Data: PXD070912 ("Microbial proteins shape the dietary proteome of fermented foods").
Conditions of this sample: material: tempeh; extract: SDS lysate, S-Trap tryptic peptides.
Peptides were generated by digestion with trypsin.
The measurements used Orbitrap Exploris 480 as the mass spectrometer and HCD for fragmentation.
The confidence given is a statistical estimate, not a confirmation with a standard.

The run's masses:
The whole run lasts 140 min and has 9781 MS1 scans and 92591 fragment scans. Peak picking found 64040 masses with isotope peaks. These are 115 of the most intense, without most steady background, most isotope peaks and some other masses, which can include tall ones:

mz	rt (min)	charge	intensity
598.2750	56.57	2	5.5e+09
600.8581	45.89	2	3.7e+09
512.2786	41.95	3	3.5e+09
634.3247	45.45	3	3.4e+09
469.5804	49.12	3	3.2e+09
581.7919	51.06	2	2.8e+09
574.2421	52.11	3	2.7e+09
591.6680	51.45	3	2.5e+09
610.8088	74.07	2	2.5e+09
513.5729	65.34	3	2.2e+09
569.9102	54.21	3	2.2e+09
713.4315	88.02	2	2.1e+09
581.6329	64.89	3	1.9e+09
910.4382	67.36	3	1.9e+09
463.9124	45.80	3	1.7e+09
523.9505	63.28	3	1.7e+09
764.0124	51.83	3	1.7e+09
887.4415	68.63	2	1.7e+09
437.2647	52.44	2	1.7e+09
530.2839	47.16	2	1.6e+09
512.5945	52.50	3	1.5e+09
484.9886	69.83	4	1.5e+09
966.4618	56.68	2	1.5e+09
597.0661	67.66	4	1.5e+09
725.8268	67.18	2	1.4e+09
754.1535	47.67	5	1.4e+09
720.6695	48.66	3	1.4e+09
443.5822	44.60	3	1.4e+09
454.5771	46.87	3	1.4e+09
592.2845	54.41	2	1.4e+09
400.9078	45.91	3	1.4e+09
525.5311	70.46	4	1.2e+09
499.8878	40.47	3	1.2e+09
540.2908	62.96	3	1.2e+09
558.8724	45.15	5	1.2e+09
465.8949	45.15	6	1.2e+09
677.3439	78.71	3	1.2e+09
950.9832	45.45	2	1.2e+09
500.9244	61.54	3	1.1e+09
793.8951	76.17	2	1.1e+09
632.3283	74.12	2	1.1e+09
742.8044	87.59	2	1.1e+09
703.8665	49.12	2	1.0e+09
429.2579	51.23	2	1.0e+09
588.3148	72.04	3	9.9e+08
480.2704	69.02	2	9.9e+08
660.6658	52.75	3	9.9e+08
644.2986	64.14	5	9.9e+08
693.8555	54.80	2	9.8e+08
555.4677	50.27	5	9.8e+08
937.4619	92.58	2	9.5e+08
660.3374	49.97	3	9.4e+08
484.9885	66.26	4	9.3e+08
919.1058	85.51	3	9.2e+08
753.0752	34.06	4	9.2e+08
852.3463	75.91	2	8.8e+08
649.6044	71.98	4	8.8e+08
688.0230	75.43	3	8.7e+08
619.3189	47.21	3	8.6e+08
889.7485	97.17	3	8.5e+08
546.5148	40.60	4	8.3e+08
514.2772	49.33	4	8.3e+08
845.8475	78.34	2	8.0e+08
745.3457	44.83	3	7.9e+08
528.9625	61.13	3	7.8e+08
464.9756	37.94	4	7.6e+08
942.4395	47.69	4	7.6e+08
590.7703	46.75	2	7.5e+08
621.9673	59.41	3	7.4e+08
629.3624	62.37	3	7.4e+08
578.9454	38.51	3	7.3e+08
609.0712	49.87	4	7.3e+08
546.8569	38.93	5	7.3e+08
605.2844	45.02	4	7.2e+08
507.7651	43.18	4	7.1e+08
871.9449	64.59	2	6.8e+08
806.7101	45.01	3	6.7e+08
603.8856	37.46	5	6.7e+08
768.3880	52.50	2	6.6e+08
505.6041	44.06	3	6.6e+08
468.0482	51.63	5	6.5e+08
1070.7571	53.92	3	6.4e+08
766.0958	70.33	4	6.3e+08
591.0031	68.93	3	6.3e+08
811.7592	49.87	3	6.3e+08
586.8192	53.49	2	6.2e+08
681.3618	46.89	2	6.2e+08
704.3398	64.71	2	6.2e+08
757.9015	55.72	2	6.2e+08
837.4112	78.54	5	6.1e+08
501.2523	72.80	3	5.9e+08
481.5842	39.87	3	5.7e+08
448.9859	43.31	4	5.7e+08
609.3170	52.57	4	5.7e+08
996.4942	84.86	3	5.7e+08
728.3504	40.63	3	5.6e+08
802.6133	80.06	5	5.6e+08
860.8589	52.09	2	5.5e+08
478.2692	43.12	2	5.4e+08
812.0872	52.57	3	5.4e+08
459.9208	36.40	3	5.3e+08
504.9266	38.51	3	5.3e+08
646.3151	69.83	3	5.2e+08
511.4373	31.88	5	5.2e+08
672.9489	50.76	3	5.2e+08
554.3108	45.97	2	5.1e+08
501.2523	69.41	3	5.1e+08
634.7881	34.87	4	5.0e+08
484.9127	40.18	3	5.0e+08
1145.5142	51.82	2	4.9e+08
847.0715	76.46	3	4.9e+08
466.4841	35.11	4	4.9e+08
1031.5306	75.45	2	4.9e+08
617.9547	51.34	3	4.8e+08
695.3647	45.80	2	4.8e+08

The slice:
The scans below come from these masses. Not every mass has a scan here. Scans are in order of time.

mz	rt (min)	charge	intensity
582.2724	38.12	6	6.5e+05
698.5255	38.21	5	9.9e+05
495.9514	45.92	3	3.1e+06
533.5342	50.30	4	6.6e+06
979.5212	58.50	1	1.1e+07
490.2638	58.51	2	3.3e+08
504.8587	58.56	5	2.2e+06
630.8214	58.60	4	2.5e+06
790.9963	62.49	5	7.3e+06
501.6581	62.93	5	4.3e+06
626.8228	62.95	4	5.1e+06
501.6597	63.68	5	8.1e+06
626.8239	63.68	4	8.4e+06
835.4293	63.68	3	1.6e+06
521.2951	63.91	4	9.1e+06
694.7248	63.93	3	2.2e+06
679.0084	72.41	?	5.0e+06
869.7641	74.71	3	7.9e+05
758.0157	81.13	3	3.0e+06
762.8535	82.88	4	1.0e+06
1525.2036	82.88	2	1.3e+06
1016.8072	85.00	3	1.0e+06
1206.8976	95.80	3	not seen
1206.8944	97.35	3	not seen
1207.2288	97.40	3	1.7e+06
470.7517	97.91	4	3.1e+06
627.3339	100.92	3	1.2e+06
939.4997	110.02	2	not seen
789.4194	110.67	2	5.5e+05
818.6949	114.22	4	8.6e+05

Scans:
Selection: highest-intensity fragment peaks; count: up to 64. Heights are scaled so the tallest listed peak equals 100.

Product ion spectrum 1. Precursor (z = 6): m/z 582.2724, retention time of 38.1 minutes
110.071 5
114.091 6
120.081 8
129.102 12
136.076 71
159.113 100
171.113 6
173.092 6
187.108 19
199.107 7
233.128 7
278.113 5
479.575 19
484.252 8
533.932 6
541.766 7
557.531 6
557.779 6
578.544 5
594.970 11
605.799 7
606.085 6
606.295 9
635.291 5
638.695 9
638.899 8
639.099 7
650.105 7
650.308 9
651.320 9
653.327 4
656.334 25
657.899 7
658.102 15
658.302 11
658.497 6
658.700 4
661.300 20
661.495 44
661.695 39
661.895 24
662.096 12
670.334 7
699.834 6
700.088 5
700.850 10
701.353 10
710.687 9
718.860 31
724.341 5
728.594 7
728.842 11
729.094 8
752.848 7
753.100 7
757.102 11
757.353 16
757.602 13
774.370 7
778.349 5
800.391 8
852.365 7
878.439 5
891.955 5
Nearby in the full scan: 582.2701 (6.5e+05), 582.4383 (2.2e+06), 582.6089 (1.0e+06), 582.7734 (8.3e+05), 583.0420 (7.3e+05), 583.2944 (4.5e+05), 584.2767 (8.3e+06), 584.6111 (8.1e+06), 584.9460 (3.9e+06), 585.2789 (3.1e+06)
Top hit: SVGGYNDDTNKQHDTTGVYPEKDTGRHHFGR
Posterior probability: 90%
Fragment ions:
- 110.071: imm(H)
- 120.081: imm(F)
- 136.076: imm(Y)
- 159.113: a2
- 187.108: b2
- 278.113: int GGY
- 479.575: y12^3
- 484.252: y8^2
- 533.932: y13^3
- 541.766: y9^2
- 653.327: y5
- 670.334: y11^2
- 718.860: y12^2
- 800.391: y13^2
- 878.439: y15^2

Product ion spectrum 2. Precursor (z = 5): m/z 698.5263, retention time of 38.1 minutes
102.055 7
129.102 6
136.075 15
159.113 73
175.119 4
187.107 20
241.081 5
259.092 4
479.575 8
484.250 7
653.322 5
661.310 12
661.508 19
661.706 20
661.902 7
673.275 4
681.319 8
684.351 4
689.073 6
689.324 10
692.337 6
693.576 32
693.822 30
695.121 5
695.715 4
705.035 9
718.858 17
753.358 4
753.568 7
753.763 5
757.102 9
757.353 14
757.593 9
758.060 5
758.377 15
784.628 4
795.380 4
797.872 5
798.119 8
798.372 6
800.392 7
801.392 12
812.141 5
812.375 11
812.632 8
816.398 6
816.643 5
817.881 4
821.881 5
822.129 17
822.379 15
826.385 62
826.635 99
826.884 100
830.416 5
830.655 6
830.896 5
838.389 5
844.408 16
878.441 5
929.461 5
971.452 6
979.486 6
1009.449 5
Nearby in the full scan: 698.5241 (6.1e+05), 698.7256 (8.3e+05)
Same neutral mass as scan 1, at another charge and at about the same time. The peaks in common include that scan's b2, y5, y8^2, y12^2, y12^3, y13^2 and y15^2.
Top hit: SVGGYNDDTNKQHDTTGVYPEKDTGRHHFGR
Posterior probability: 90%
Fragment ions:
- 102.055: imm(E)
- 136.075: imm(Y)
- 159.113: a2
- 175.119: y1
- 187.107: b2
- 479.575: y12^3
- 484.250: y8^2
- 653.322: y5
- 695.121: precursor-17^5
- 718.858: y12^2
- 800.392: y13^2
- 878.441: y15^2
- 979.486: y17^2

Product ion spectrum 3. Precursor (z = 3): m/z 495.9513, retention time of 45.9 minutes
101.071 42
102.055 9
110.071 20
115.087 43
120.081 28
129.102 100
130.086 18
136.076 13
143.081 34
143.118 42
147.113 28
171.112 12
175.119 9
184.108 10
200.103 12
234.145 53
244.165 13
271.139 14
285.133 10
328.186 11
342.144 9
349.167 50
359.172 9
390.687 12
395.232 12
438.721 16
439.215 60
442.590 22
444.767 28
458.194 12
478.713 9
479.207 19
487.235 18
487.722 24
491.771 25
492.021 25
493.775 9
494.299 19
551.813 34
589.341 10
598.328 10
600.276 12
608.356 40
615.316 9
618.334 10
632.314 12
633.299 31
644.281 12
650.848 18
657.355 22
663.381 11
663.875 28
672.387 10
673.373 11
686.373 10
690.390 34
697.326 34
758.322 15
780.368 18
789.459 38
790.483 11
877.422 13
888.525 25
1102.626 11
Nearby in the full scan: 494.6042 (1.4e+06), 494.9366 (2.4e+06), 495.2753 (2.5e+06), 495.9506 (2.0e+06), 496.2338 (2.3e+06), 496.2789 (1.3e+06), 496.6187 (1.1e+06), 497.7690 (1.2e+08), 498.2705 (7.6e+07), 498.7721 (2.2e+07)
Top hit: AAQLDVVVTNKTAR
Posterior probability: 99%
Fragment ions:
- 101.071: imm(Q)
- 115.087: a2
- 143.081: b2
- 175.119: y1
- 271.139: b3
- 328.186: int LDV
- 395.232: y7^2
- 444.767: y8^2
- 494.299: y9^2
- 551.813: y10^2
- 589.341: y5
- 608.356: y11^2
- 663.381: y12-18^2
- 663.875: y12-17^2
- 672.387: y12^2
- 690.390: y6
- 789.459: y7
- 888.525: y8
- 1102.626: y10

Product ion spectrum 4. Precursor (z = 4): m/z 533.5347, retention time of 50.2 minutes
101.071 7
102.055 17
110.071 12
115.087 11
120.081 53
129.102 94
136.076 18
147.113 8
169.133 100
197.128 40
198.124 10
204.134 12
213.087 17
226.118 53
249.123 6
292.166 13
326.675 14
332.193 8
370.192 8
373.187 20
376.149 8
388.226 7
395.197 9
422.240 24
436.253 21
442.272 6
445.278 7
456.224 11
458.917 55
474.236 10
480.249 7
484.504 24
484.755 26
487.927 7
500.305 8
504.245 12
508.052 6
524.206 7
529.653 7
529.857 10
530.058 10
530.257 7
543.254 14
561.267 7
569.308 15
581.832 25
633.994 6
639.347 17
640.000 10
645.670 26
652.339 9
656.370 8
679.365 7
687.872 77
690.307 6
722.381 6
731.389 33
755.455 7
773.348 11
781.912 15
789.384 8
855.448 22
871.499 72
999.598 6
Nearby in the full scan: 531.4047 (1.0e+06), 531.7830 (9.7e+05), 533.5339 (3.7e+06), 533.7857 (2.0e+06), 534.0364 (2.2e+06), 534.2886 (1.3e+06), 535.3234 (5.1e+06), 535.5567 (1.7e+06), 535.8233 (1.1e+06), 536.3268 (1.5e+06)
Top hit: PVPQFTSPDYKPSNKLQGK
Posterior probability: 99%
Fragment ions:
- 101.071: imm(Q)
- 120.081: imm(F)
- 129.102: y1-18
- 136.076: imm(Y)
- 147.113: y1
- 169.133: a2
- 197.128: b2
- 198.124: int PQ-28
- 204.134: y2
- 213.087: int PD
- 226.118: int PQ
- 249.123: int FT
- 292.166: int YK
- 332.193: y3
- 373.187: int PQF
- 376.149: int PDY
- 388.226: y10^3
- 422.240: b4
- 436.253: y8^2
- 445.278: y4
- 458.917: y12^3
- 474.236: int PQFT
- 484.504: y17^4
- 484.755: y17^4 isotope
- 487.927: y13^3
- 500.305: y9^2
- 504.245: int PDYK
- 561.267: int PQFTS
- 569.308: b5
- 581.832: y10^2
- 639.347: y11^2
- 645.670: y17^3
- 652.339: b6-18
- 679.365: y12-17^2
- 687.872: y12^2
- 722.381: y13-18^2
- 731.389: y13^2
- 781.912: y14^2
- 855.448: y15^2
- 871.499: y8
- 999.598: y9

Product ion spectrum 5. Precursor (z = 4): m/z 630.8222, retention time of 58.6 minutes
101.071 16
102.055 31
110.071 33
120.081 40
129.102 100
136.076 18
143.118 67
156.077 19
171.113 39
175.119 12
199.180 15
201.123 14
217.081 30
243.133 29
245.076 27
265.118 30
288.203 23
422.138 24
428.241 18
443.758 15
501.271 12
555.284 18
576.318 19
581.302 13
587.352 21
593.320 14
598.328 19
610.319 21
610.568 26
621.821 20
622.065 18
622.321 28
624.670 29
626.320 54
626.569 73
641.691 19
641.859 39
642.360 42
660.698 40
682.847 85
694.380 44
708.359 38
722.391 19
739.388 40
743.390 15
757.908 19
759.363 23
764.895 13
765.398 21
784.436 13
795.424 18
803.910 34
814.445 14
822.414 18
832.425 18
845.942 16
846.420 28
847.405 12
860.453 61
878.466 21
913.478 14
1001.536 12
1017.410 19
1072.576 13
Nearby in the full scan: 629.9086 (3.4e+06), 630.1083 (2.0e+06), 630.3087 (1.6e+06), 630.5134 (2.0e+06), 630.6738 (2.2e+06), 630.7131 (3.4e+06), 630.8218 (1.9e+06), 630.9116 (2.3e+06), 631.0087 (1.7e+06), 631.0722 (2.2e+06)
Top hit: EYM(ox)TGPVHGIHPLAN(deam)GGGKGLELR
Posterior probability: 98%
Fragment ions:
- 102.055: a1
- 110.071: imm(H)
- 136.076: imm(Y)
- 175.119: y1
- 265.118: a2
- 288.203: y2
- 422.138: b3-18
- 428.241: y13^3
- 443.758: y9^2
- 501.271: y10^2
- 576.318: y17^3
- 587.352: y5
- 626.320: precursor-18^4
- 626.569: precursor-17^4
- 641.691: y19^3
- 641.859: y13^2
- 642.360: y13^2 isotope
- 660.698: y20^3
- 694.380: y21^3
- 743.390: y22^3
- 1001.536: y10
- 1072.576: y11

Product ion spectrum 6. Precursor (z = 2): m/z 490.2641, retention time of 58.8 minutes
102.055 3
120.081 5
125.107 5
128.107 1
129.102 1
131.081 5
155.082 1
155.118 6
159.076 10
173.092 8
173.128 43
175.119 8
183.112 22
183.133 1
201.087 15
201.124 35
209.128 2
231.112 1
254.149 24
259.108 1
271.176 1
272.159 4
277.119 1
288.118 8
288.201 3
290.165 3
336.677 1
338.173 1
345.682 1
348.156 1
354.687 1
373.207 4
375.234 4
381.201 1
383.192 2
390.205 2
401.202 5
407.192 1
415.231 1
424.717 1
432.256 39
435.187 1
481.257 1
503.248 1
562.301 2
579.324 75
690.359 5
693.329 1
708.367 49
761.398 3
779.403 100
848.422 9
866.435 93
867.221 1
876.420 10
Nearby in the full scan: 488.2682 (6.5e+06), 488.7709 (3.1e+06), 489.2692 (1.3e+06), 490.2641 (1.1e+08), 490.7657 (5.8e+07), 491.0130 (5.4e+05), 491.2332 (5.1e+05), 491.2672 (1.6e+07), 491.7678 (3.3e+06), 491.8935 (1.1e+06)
Top hit: LSAEFGSLR
Posterior probability: 99%
Fragment ions:
- 102.055: imm(E)
- 120.081: imm(F)
- 131.081: int SA-28
- 159.076: int SA
- 173.092: int AE-28
- 173.128: a2
- 175.119: y1
- 183.112: b2-18
- 201.087: int AE
- 201.124: b2
- 254.149: b3-18
- 259.108: int EF-18
- 271.176: y2-17
- 272.159: b3
- 277.119: int EF
- 288.118: int SAE
- 288.201: y2
- 290.165: y5^2
- 345.682: y6-18^2
- 348.156: int AEF
- 354.687: y6^2
- 373.207: a4
- 375.234: y3
- 381.201: y7-18^2
- 383.192: b4-18
- 390.205: y7^2
- 401.202: b4
- 415.231: y4-17
- 424.717: y8-18^2
- 432.256: y4
- 435.187: int SAEF
- 481.257: precursor-18^2
- 562.301: y5-17
- 579.324: y5
- 690.359: y6-18
- 708.367: y6
- 761.398: y7-18
- 779.403: y7
- 848.422: y8-18
- 866.435: y8

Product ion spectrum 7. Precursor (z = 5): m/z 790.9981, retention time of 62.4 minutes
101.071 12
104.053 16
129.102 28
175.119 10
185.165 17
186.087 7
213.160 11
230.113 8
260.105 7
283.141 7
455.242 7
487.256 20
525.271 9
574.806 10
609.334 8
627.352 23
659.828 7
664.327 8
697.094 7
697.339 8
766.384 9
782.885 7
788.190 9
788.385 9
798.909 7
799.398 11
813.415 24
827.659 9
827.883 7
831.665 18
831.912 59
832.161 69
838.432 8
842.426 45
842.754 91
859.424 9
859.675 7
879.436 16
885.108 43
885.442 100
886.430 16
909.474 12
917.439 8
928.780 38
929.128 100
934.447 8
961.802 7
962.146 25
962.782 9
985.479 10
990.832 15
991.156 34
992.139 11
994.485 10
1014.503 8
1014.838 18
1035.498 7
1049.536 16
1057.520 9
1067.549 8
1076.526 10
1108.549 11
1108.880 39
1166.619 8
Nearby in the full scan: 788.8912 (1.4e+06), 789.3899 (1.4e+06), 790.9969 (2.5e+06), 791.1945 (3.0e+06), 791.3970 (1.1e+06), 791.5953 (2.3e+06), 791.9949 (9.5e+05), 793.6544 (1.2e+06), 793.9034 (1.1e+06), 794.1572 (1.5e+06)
Top hit: VLGQTQPGGAASVMQSAATRNEQAGLVGHRDVTDVTGDR as its M+1 isotope
Posterior probability: 85%
Fragment ions:
- 101.071: imm(Q)
- 104.053: imm(M)
- 175.119: y1
- 185.165: a2
- 186.087: int GGA
- 213.160: b2
- 230.113: int AAS
- 283.141: int QPG
- 609.334: b6-18
- 627.352: b6
- 664.327: y12^2
- 798.909: y15^2
- 813.415: y23^3
- 838.432: b9
- 842.426: y24^3
- 842.754: y24^3 isotope
- 885.108: y25^3
- 885.442: y25^3 isotope
- 909.474: b10
- 928.780: y26^3
- 961.802: y27^3
- 990.832: y28^3
- 1014.503: y29^3
- 1014.838: y29^3 isotope
- 1049.536: b12-18
- 1067.549: b12
- 1108.549: y33^3
- 1108.880: y33^3 isotope
- 1166.619: b13

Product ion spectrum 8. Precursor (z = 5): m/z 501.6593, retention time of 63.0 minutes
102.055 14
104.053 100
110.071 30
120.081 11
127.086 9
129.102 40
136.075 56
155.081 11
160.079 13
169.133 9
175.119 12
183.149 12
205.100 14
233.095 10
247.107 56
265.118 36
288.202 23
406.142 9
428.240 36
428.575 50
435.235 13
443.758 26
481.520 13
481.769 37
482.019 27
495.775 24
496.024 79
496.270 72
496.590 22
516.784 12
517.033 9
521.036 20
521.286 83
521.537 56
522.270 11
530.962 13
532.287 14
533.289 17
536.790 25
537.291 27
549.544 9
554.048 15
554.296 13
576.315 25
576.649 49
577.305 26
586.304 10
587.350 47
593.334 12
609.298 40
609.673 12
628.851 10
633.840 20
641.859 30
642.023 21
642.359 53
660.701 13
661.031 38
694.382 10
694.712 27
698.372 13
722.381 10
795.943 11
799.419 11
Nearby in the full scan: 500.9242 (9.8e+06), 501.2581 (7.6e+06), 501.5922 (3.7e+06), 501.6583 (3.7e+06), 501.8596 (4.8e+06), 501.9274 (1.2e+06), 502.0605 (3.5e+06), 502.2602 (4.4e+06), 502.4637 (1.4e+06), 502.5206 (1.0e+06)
Against scan 5, the neutral mass is about 16.00 Da lighter. Shared peaks include scan 5's y2, y5, y9^2, y13^2, y13^3, y17^3, y20^3 and y21^3.
Top hit: EYMTGPVHGIHPLAN(deam)GGGKGLELR
Posterior probability: 85%
Fragment ions:
- 102.055: a1
- 104.053: imm(M)
- 110.071: imm(H)
- 136.075: imm(Y)
- 175.119: y1
- 265.118: a2
- 288.202: y2
- 406.142: b3-18
- 428.240: y13^3
- 428.575: y13^3 isotope
- 443.758: y9^2
- 536.790: y11^2
- 537.291: y11^2 isotope
- 576.315: y17^3
- 576.649: y17^3 isotope
- 587.350: y5
- 593.334: y12^2
- 641.859: y13^2
- 660.701: y20^3
- 694.382: y21^3

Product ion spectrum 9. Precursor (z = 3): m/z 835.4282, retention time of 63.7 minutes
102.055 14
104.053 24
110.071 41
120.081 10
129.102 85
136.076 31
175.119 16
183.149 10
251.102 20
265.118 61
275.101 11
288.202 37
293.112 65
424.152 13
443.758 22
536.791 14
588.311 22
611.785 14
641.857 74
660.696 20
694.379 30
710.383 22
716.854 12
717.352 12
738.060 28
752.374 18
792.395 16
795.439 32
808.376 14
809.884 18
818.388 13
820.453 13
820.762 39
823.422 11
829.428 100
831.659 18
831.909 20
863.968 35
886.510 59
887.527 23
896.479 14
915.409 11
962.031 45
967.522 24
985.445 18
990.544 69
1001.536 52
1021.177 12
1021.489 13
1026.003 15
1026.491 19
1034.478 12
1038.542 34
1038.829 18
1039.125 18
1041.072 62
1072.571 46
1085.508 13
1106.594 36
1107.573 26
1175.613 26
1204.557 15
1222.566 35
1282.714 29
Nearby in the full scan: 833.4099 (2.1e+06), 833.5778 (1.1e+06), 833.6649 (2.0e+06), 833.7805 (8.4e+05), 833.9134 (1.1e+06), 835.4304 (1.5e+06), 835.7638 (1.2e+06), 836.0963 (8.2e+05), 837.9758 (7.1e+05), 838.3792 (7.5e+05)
Same neutral mass as scan 8, in a different charge state. Shared peaks include scan 8's y1, y2, y9^2, y11^2, y13^2 and y21^3.
Top hit: EYMTGPVHGIHPLAN(deam)GGGKGLELR
Posterior probability: 99%
Fragment ions:
- 102.055: a1
- 104.053: imm(M)
- 110.071: imm(H)
- 136.076: imm(Y)
- 175.119: y1
- 265.118: a2
- 275.101: b2-18
- 288.202: y2
- 293.112: b2
- 424.152: b3
- 443.758: y9^2
- 536.791: y11^2
- 611.785: b11^2
- 641.857: y13^2
- 694.379: y21^3
- 710.383: y14^2
- 716.854: b13^2
- 717.352: b13^2 isotope
- 738.060: y22^3
- 752.374: b14^2
- 795.439: y16^2
- 809.884: b15^2
- 829.428: precursor-18^3
- 863.968: y17^2
- 886.510: y9
- 915.409: b8
- 962.031: y19^2
- 990.544: y20^2
- 1001.536: y10
- 1041.072: y21^2
- 1072.571: y11
- 1085.508: b10
- 1106.594: y22^2
- 1204.557: b11-18
- 1222.566: b11
- 1282.714: y13

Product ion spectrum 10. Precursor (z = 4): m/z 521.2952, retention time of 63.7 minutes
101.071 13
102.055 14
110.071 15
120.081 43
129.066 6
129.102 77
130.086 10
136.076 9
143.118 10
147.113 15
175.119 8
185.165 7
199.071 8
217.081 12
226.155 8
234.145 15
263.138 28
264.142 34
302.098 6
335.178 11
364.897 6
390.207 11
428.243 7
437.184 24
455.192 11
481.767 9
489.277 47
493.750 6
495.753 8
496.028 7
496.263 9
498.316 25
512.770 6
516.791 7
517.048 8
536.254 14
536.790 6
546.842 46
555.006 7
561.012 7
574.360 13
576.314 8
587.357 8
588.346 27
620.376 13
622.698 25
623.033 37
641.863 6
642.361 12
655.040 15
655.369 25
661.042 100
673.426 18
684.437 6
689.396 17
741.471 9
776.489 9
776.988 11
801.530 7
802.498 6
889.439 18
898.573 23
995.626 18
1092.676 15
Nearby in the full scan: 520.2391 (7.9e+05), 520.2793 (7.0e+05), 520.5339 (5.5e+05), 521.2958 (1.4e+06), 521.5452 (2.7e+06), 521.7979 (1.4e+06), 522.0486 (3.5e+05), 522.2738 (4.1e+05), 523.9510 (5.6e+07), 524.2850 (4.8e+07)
Top hit: TDGEQALKFPPPKVIQVSK
Posterior probability: 99%
Fragment ions:
- 101.071: imm(Q)
- 102.055: imm(E)
- 120.081: imm(F)
- 129.102: y1-18
- 130.086: y1-17
- 147.113: y1
- 199.071: b2-18
- 217.081: b2
- 226.155: int PK
- 234.145: y2
- 302.098: int DGE
- 364.897: y10^3
- 495.753: b9^2
- 498.316: y9^2
- 516.791: precursor-18^4
- 546.842: y10^2
- 574.360: y5
- 620.376: y11^2
- 622.698: y17^3
- 623.033: y17^3 isotope
- 661.042: y18^3
- 673.426: y6
- 776.489: y14^2
- 776.988: y14^2 isotope
- 898.573: y8
- 995.626: y9
- 1092.676: y10

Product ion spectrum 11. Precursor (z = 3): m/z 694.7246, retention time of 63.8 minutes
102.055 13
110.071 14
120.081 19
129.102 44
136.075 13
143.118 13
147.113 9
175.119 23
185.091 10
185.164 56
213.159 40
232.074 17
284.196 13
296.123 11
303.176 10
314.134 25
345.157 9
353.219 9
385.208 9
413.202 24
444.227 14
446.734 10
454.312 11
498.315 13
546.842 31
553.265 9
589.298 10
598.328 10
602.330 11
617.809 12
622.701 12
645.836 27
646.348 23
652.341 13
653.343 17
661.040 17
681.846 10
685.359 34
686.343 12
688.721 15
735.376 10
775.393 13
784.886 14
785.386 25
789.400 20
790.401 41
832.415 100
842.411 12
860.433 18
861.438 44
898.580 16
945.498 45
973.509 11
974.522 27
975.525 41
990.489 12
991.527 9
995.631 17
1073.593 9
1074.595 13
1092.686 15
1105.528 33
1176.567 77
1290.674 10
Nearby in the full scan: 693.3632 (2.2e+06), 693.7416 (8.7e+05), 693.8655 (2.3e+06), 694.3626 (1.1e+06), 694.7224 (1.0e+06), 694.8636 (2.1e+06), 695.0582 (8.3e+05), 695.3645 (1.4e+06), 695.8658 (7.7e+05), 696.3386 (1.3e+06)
Same neutral mass as scan 10, in a different charge state and at about the same time. The peaks in common include that scan's y1, y8, y9, y9^2, y10, y10^2, y17^3 and y18^3.
Top hit: TDGEQALKFPPPKVIQVSK
Posterior probability: 60%
Fragment ions:
- 102.055: imm(E)
- 120.081: imm(F)
- 129.102: y1-18
- 147.113: y1
- 498.315: y9^2
- 546.842: y10^2
- 622.701: y17^3
- 661.040: y18^3
- 688.721: precursor-18^3
- 898.580: y8
- 990.489: b9
- 995.631: y9
- 1092.686: y10

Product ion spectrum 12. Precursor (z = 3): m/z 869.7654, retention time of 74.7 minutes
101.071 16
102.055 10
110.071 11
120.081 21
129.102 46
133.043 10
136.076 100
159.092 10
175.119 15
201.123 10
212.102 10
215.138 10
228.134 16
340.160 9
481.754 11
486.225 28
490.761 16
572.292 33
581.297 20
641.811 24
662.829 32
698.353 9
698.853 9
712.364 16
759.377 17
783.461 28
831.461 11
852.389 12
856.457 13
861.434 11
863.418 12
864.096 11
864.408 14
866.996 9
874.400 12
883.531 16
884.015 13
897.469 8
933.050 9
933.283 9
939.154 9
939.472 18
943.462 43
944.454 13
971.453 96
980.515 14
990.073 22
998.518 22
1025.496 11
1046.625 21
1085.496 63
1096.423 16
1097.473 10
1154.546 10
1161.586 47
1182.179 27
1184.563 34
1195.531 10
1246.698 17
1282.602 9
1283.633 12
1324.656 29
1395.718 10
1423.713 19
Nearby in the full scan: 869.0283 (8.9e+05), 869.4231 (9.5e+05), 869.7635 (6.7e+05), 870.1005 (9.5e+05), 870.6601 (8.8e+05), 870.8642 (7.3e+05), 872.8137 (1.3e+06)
Top hit: DALRVPSGTTYYVVNPDNNENLR
Posterior probability: 90%
Fragment ions:
- 102.055: imm(E)
- 136.076: imm(Y)
- 175.119: y1
- 212.102: int NP
- 228.134: int NL
- 486.225: y8^2
- 490.761: b10-18^2
- 572.292: b11-18^2
- 581.297: b11^2
- 662.829: b12^2
- 712.364: b13^2
- 759.377: y6
- 864.096: precursor-17^3
- 874.400: y7
- 897.469: b9
- 971.453: y8
- 980.515: b10-18
- 998.518: b10
- 1085.496: y9
- 1161.586: b11
- 1184.563: y10
- 1283.633: y11
- 1324.656: b12
- 1395.718: a13
- 1423.713: b13

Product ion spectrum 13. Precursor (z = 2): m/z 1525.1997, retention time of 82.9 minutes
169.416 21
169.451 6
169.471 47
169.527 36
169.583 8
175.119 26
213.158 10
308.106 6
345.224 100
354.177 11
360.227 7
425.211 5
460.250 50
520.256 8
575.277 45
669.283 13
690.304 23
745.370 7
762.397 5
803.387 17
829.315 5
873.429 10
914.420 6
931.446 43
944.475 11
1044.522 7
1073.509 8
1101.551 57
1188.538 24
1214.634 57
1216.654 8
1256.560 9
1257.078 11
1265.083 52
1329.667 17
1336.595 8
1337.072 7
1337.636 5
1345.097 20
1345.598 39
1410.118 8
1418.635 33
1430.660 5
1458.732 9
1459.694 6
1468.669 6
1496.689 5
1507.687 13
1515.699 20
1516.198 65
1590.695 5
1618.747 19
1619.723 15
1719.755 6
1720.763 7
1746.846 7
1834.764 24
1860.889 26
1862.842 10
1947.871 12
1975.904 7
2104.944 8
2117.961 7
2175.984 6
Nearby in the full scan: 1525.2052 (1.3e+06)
Top hit: LVFC(cam)PQQAEDNKC(cam)EDIGIQIDDDGIR as its M+1 isotope
Posterior probability: 99%
Fragment ions:
- 175.119: y1
- 213.158: b2
- 308.106: int FC(cam)
- 345.224: y3
- 354.177: int PQQ
- 360.227: b3
- 425.211: int PQQA
- 460.250: y4
- 520.256: b4
- 575.277: y5
- 669.283: int PQQAED
- 690.304: y6
- 745.370: b6
- 803.387: y7
- 873.429: b7
- 914.420: y8-17
- 931.446: y8
- 944.475: b8
- 1044.522: y9
- 1073.509: b9
- 1101.551: y10
- 1188.538: b10
- 1214.634: y11
- 1256.560: y22-17^2
- 1265.083: y22^2
- 1329.667: y12
- 1336.595: y23-17^2
- 1345.097: y23^2
- 1345.598: y23^2 isotope
- 1410.118: y24-17^2
- 1418.635: y24^2
- 1430.660: b12
- 1515.699: precursor-18^2
- 1516.198: precursor-17^2
- 1590.695: b13
- 1618.747: y14
- 1719.755: b14
- 1720.763: b14 isotope
- 1746.846: y15
- 1834.764: b15
- 1860.889: y16
- 1947.871: b16
- 1975.904: y17
- 2104.944: y18
- 2117.961: b18
- 2175.984: y19

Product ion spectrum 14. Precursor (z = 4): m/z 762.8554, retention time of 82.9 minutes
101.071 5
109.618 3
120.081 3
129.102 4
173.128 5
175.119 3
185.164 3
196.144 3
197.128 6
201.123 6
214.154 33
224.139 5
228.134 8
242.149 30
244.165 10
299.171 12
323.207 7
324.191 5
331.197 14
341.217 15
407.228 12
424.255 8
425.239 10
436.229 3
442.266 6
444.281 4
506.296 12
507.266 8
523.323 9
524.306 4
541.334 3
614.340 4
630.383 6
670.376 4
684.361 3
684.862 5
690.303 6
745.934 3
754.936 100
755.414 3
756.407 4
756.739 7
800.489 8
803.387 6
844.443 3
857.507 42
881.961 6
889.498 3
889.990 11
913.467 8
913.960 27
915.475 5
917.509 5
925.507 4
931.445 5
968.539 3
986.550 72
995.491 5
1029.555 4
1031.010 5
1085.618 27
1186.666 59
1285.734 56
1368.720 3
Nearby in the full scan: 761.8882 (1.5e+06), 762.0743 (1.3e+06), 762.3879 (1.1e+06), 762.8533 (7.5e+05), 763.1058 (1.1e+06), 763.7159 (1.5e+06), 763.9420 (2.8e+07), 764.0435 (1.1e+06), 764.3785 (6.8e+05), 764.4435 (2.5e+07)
Top hit: LVFC(cam)PQQAEDNKC(cam)EDIGIQIDDDGIR
Posterior probability: 60%
Fragment ions:
- 101.071: imm(Q)
- 120.081: imm(F)
- 175.119: y1
- 185.164: a2
- 690.303: y6
- 803.387: y7
- 931.445: y8

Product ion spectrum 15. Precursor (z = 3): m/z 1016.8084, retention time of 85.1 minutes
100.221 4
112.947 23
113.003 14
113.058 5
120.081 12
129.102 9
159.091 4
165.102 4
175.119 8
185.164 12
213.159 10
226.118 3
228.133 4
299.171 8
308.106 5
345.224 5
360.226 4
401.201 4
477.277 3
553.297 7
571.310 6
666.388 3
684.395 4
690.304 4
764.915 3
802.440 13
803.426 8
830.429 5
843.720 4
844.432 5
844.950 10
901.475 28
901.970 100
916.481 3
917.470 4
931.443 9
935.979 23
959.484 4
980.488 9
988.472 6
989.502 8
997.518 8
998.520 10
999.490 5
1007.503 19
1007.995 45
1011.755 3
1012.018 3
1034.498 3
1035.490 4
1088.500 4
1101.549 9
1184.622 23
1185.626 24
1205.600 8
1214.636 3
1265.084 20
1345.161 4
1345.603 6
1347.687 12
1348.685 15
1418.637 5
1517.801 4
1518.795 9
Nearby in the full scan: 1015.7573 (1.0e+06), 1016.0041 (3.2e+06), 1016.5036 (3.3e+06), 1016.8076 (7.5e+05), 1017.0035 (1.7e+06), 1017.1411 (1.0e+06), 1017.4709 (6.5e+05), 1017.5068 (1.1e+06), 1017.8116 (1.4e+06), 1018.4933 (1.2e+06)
Top hit: LVFC(cam)PQQAEDNKC(cam)EDIGIQIDDDGIR
Posterior probability: 90%
Fragment ions:
- 120.081: imm(F)
- 175.119: y1
- 185.164: a2
- 213.159: b2
- 345.224: y3
- 360.226: b3
- 690.304: y6
- 931.443: y8
- 1088.500: y19^2
- 1101.549: y10
- 1214.636: y11
- 1265.084: y22^2
- 1418.637: y24^2

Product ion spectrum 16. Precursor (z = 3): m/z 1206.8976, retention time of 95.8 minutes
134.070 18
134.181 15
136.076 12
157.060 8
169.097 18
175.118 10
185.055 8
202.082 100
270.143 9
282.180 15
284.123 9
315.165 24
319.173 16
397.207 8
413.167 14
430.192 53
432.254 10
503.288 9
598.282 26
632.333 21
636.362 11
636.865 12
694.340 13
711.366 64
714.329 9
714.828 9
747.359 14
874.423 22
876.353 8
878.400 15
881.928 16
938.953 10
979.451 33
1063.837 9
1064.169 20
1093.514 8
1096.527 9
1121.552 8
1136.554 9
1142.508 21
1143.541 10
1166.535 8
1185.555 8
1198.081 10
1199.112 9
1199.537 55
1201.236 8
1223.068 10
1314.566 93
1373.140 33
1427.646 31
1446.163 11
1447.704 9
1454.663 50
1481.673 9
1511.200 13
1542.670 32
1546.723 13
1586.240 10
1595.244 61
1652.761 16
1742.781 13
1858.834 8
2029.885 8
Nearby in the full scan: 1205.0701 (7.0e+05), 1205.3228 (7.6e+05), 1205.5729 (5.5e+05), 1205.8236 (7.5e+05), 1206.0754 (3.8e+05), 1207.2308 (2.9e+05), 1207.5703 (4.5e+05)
Top hit: SNLDPAIYGDQSSKITADSLDLDGYTMDEALGSR
Posterior probability: 99%
Fragment ions:
- 136.076: imm(Y)
- 169.097: int PA
- 175.118: y1
- 185.055: b2-17
- 202.082: b2
- 282.180: int PAI
- 284.123: int DPA
- 315.165: b3
- 319.173: y3
- 397.207: int LDPA
- 413.167: b4-17
- 430.192: b4
- 432.254: y4
- 503.288: y5
- 598.282: b6
- 632.333: y6
- 694.340: b7-17
- 711.366: b7
- 714.329: y13^2
- 714.828: y13^2 isotope
- 747.359: y7
- 874.423: b8
- 878.400: y8
- 938.953: b18^2
- 979.451: y9
- 1096.527: b21^2
- 1142.508: y10
- 1199.537: y11
- 1201.236: precursor-17^3
- 1223.068: y23^2
- 1314.566: y12
- 1373.140: y26^2
- 1427.646: y13
- 1446.163: y27-17^2
- 1454.663: y27^2
- 1511.200: y28^2
- 1542.670: y14
- 1546.723: y29^2
- 1586.240: y30-18^2
- 1595.244: y30^2
- 1652.761: y31^2
- 1742.781: y16
- 2029.885: y19

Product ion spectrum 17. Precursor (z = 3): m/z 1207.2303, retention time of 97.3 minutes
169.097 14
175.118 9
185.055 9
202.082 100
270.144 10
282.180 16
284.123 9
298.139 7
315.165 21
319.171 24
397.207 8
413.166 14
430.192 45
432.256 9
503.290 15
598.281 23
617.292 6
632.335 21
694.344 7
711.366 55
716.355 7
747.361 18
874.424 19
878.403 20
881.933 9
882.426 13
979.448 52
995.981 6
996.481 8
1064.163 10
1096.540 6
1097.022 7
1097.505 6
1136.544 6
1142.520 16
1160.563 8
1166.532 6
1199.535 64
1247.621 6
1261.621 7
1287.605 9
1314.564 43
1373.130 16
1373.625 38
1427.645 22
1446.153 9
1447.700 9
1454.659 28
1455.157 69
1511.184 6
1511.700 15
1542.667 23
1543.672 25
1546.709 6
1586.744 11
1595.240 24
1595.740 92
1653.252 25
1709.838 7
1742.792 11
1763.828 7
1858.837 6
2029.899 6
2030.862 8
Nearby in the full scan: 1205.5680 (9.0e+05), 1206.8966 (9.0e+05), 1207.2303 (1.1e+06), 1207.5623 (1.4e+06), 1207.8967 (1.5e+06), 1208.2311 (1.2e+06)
Relative to scan 16, this peptide measures about 1.00 Da heavier. Shared peaks include that scan's y9, y10, y11, y12, y13, y14, y16 and y19. Shifted by that mass, divided by the ion's charge: that scan's b21^2 to 1097.022, y26^2 to 1373.625, y27^2 to 1455.157, y28^2 to 1511.700, y30^2 to 1595.740.
Top hit: SNLDPAIYGDQ(deam)SSKITADSLDLDGYTMDEALGSR
Posterior probability: 80%
Alternatives: SNLDPAIYGDQSSKITADSLDLDGYTMDEALGSR as its M+1 isotope (5%)
Fragment ions, assuming the first:
- 169.097: int PA
- 175.118: y1
- 185.055: b2-17
- 202.082: b2
- 282.180: int PAI
- 284.123: int DPA
- 298.139: b3-17
- 315.165: b3
- 319.171: y3
- 397.207: int LDPA
- 413.166: b4-17
- 430.192: b4
- 432.256: y4
- 503.290: y5
- 598.281: b6
- 617.292: int PAIYGD
- 632.335: y6
- 694.344: b7-17
- 711.366: b7
- 747.361: y7
- 874.424: b8
- 878.403: y8
- 881.933: b17^2
- 979.448: y9
- 1097.022: b21^2
- 1142.520: y10
- 1199.535: y11
- 1287.605: y24^2
- 1314.564: y12
- 1373.625: y26^2
- 1427.645: y13
- 1446.153: y27-18^2
- 1455.157: y27^2
- 1511.700: y28^2
- 1542.667: y14
- 1543.672: y14 isotope
- 1586.744: y30-18^2
- 1595.740: y30^2
- 1653.252: y31^2
- 1742.792: y16
- 2029.899: y19

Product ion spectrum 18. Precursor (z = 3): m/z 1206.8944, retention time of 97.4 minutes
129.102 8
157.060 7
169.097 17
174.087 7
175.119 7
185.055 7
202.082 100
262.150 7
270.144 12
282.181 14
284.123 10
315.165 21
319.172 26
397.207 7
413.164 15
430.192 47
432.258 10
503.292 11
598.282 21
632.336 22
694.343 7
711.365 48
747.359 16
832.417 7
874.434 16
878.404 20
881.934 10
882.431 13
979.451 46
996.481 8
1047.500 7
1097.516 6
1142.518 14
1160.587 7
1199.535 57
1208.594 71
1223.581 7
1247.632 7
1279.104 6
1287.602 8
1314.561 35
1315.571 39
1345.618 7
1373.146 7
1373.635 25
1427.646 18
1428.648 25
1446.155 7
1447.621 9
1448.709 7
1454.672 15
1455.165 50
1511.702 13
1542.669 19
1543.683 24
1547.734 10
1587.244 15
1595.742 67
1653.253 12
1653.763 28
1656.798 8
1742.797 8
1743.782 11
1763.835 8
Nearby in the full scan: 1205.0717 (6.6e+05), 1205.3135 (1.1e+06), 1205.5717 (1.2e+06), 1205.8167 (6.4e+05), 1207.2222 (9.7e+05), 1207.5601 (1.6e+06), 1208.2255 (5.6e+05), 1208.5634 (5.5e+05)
The same precursor as scan 16, but 2 min later. Shared peaks include scan 16's y9, y10, y11, y12, y13, y14, y16 and y27^2.
Top hit: SNLDPAIYGDQSSKITADSLDLDGYTMDEALGSR
Posterior probability: 99%
Fragment ions:
- 169.097: int PA
- 174.087: a2
- 175.119: y1
- 185.055: b2-17
- 202.082: b2
- 262.150: y2
- 282.181: int PAI
- 284.123: int DPA
- 315.165: b3
- 319.172: y3
- 397.207: int LDPA
- 413.164: b4-17
- 430.192: b4
- 432.258: y4
- 503.292: y5
- 598.282: b6
- 632.336: y6
- 694.343: b7-17
- 711.365: b7
- 747.359: y7
- 874.434: b8
- 878.404: y8
- 979.451: y9
- 1142.518: y10
- 1199.535: y11
- 1314.561: y12
- 1315.571: y12 isotope
- 1427.646: y13
- 1428.648: y13 isotope
- 1446.155: y27-17^2
- 1454.672: y27^2
- 1455.165: y27^2 isotope
- 1542.669: y14
- 1543.683: y14 isotope
- 1742.797: y16

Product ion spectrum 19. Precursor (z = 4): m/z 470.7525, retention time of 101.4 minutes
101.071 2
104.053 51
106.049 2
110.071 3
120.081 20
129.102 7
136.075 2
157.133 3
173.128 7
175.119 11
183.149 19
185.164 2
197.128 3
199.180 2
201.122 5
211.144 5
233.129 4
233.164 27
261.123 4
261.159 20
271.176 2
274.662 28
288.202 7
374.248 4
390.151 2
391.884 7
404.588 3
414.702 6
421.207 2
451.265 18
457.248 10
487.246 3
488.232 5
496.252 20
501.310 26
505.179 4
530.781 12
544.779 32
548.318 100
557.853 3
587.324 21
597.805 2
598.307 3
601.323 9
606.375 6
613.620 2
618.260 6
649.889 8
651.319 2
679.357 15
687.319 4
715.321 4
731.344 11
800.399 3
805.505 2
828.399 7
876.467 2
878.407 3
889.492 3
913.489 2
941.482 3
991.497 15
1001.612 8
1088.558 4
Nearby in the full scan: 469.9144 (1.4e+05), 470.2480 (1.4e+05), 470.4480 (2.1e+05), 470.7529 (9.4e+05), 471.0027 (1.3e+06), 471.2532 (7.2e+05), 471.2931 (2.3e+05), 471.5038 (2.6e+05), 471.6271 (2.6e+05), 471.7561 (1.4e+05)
Top hit: LFLLDHHDPIMPYLR
Posterior probability: 99%
Fragment ions:
- 104.053: imm(M)
- 110.071: imm(H)
- 120.081: imm(F)
- 136.075: imm(Y)
- 175.119: y1
- 183.149: int PI-28
- 211.144: int PI
- 233.129: int PY-28
- 233.164: a2
- 261.123: int PY
- 261.159: b2
- 271.176: y2-17
- 274.662: y4^2
- 288.202: y2
- 390.151: int DHH
- 451.265: y3
- 487.246: b8-18^2
- 496.252: b8^2
- 505.179: int DHHD
- 544.779: b9^2
- 548.318: y4
- 601.323: b10^2
- 679.357: y5
- 876.467: b7
- 889.492: y7
- 991.497: b8
- 1088.558: b9

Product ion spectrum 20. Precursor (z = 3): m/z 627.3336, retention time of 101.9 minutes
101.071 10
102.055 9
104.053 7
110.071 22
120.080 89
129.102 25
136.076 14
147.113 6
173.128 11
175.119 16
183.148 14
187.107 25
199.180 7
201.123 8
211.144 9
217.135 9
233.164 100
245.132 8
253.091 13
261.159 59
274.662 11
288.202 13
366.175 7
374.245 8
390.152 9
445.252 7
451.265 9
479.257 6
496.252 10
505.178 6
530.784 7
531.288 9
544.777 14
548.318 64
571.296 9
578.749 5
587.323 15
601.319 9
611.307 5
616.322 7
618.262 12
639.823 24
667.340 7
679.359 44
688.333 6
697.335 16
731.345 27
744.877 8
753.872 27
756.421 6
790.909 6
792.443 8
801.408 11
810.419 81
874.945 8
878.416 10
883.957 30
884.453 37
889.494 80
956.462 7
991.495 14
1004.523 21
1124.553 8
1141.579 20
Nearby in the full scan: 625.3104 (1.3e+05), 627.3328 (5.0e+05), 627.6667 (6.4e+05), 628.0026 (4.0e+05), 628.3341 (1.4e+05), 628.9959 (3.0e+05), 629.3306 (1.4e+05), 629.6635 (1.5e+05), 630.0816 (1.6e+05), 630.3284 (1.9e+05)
Same neutral mass as scan 19, at another charge and at about the same time. Recurring here: scan 19's b10^2, y1, y2, y3, y4, y4^2, y5 and y7.
Top hit: LFLLDHHDPIMPYLR
Posterior probability: 99%
Fragment ions:
- 104.053: imm(M)
- 110.071: imm(H)
- 120.080: imm(F)
- 136.076: imm(Y)
- 175.119: y1
- 183.148: int PI-28
- 211.144: int PI
- 217.135: int IM-28
- 233.164: a2
- 245.132: int IM
- 253.091: int DH
- 261.159: b2
- 274.662: y4^2
- 288.202: y2
- 366.175: int LDH
- 374.245: b3
- 390.152: int DHH
- 445.252: y7^2
- 451.265: y3
- 479.257: int LLDH
- 496.252: b8^2
- 505.178: int DHHD
- 531.288: y4-17
- 544.777: b9^2
- 548.318: y4
- 571.296: y9^2
- 601.319: b10^2
- 639.823: y10^2
- 679.359: y5
- 688.333: y11-18^2
- 697.335: y11^2
- 744.877: y12-18^2
- 753.872: y12^2
- 792.443: y6
- 801.408: y13-18^2
- 810.419: y13^2
- 874.945: y14-18^2
- 883.957: y14^2
- 884.453: y14^2 isotope
- 889.494: y7
- 991.495: b8
- 1004.523: y8
- 1124.553: y9-17
- 1141.579: y9

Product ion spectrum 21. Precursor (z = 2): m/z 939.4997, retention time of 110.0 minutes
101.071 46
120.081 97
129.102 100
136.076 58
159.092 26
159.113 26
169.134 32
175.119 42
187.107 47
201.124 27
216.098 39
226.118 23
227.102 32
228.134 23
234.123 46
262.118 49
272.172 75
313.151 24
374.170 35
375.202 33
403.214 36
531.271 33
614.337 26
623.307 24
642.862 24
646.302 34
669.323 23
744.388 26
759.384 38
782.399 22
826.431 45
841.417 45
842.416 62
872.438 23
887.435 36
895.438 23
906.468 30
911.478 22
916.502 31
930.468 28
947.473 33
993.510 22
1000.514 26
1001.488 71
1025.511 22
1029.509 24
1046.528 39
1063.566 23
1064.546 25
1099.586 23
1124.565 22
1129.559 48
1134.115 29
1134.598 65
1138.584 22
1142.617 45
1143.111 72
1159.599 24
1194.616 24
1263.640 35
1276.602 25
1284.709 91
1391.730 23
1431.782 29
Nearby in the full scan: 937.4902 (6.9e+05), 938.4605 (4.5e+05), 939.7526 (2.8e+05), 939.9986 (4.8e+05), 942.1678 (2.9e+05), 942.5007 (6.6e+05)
Top hit: PEFLKEAFGVNMQIVR
Posterior probability: 99%
Fragment ions:
- 101.071: imm(Q)
- 120.081: imm(F)
- 175.119: y1
- 227.102: b2
- 374.170: b3
- 744.388: b6
- 916.502: y8
- 1001.488: b9-18
- 1046.528: y9-17
- 1063.566: y9
- 1134.598: y10
- 1263.640: y11
- 1391.730: y12

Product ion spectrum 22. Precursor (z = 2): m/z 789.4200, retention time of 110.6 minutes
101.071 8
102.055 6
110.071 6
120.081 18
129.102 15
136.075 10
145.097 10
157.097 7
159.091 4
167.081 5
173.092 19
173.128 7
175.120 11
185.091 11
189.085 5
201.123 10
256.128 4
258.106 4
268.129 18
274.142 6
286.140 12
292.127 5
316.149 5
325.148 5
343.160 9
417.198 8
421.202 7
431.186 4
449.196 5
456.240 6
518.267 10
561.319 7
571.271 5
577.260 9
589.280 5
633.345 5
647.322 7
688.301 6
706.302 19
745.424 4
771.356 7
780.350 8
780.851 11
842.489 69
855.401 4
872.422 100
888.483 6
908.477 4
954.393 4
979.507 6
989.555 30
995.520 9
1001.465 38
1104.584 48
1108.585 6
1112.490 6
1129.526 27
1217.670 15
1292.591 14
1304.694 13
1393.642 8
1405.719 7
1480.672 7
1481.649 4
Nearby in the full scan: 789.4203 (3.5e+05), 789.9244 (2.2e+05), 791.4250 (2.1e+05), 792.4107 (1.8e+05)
Top hit: TATSLDFPALSWLR
Posterior probability: 99%
Fragment ions:
- 120.081: imm(F)
- 145.097: a2
- 159.091: imm(W)
- 173.092: b2
- 175.120: y1
- 256.128: b3-18
- 274.142: b3
- 316.149: int SLD
- 343.160: b4-18
- 417.198: int TSLD
- 456.240: b5-18
- 561.319: y4
- 571.271: b6-18
- 589.280: b6
- 745.424: y6
- 842.489: y7
- 989.555: y8
- 1104.584: y9
- 1217.670: y10
- 1304.694: y11
- 1405.719: y12

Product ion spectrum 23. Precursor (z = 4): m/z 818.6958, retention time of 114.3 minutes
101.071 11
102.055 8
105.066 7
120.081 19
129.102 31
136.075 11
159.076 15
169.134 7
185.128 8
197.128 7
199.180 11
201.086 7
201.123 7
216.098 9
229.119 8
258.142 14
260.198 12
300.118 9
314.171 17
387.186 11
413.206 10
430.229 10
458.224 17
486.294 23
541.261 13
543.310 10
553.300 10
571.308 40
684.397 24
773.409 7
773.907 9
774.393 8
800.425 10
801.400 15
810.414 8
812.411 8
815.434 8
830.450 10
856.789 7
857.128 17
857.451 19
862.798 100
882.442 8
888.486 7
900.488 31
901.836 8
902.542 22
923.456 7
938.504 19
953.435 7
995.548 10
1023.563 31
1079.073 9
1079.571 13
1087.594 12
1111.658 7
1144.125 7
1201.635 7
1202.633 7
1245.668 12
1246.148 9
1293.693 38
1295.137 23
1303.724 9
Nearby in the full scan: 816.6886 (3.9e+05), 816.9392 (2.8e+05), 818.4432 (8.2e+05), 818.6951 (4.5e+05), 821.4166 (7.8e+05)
Top hit: TGVEALIPSDLQGLTDYEQKALEALKPELK as its M+2 isotope
Posterior probability: 99%
Fragment ions:
- 101.071: imm(Q)
- 102.055: imm(E)
- 129.102: y1-18
- 136.075: imm(Y)
- 159.076: b2
- 185.128: int AL
- 201.086: int EA
- 201.123: int VE-28
- 229.119: int VE
- 258.142: b3
- 260.198: y2
- 300.118: int PSD
- 314.171: int EAL
- 387.186: b4
- 413.206: int IPSD
- 430.229: a5
- 458.224: b5
- 486.294: y4
- 541.261: int PSDLQ
- 543.310: a6
- 553.300: b6-18
- 571.308: b6
- 684.397: b7
- 830.450: y22^3
- 862.798: y23^3
- 900.488: y24^3
- 938.504: y16^2
- 1023.563: y18^2
- 1079.073: y19-17^2
- 1079.571: y19-17^2 isotope
- 1087.594: y19^2
- 1111.658: y10
- 1144.125: y20^2
- 1201.635: y21^2
- 1293.693: y23^2

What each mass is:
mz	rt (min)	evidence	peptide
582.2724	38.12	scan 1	SVGGYNDDTNKQHDTTGVYPEKDTGRHHFGR
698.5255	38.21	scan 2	SVGGYNDDTNKQHDTTGVYPEKDTGRHHFGR
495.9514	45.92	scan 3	AAQLDVVVTNKTAR
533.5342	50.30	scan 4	PVPQFTSPDYKPSNKLQGK
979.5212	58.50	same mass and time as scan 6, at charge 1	LSAEFGSLR
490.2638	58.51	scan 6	LSAEFGSLR
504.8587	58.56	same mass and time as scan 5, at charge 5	EYM(ox)TGPVHGIHPLAN(deam)GGGKGLELR
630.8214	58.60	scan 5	EYM(ox)TGPVHGIHPLAN(deam)GGGKGLELR
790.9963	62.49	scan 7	VLGQTQPGGAASVMQSAATRNEQAGLVGHRDVTDVTGDR as its M+1 isotope
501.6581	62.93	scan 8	EYMTGPVHGIHPLAN(deam)GGGKGLELR
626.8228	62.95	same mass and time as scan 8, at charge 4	EYMTGPVHGIHPLAN(deam)GGGKGLELR
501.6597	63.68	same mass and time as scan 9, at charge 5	EYMTGPVHGIHPLAN(deam)GGGKGLELR
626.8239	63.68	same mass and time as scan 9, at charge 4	EYMTGPVHGIHPLAN(deam)GGGKGLELR
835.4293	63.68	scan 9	EYMTGPVHGIHPLAN(deam)GGGKGLELR
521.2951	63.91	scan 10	TDGEQALKFPPPKVIQVSK
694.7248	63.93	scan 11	TDGEQALKFPPPKVIQVSK (uncertain)
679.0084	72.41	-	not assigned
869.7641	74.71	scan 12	DALRVPSGTTYYVVNPDNNENLR
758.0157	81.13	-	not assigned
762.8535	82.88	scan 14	LVFC(cam)PQQAEDNKC(cam)EDIGIQIDDDGIR (uncertain)
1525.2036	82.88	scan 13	LVFC(cam)PQQAEDNKC(cam)EDIGIQIDDDGIR as its M+1 isotope
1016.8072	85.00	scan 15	LVFC(cam)PQQAEDNKC(cam)EDIGIQIDDDGIR
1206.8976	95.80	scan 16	SNLDPAIYGDQSSKITADSLDLDGYTMDEALGSR
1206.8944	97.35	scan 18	SNLDPAIYGDQSSKITADSLDLDGYTMDEALGSR
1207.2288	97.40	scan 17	SNLDPAIYGDQ(deam)SSKITADSLDLDGYTMDEALGSR (uncertain)
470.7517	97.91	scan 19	LFLLDHHDPIMPYLR
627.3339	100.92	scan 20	LFLLDHHDPIMPYLR
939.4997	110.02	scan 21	PEFLKEAFGVNMQIVR
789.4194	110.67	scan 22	TATSLDFPALSWLR
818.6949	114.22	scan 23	TGVEALIPSDLQGLTDYEQKALEALKPELK as its M+2 isotope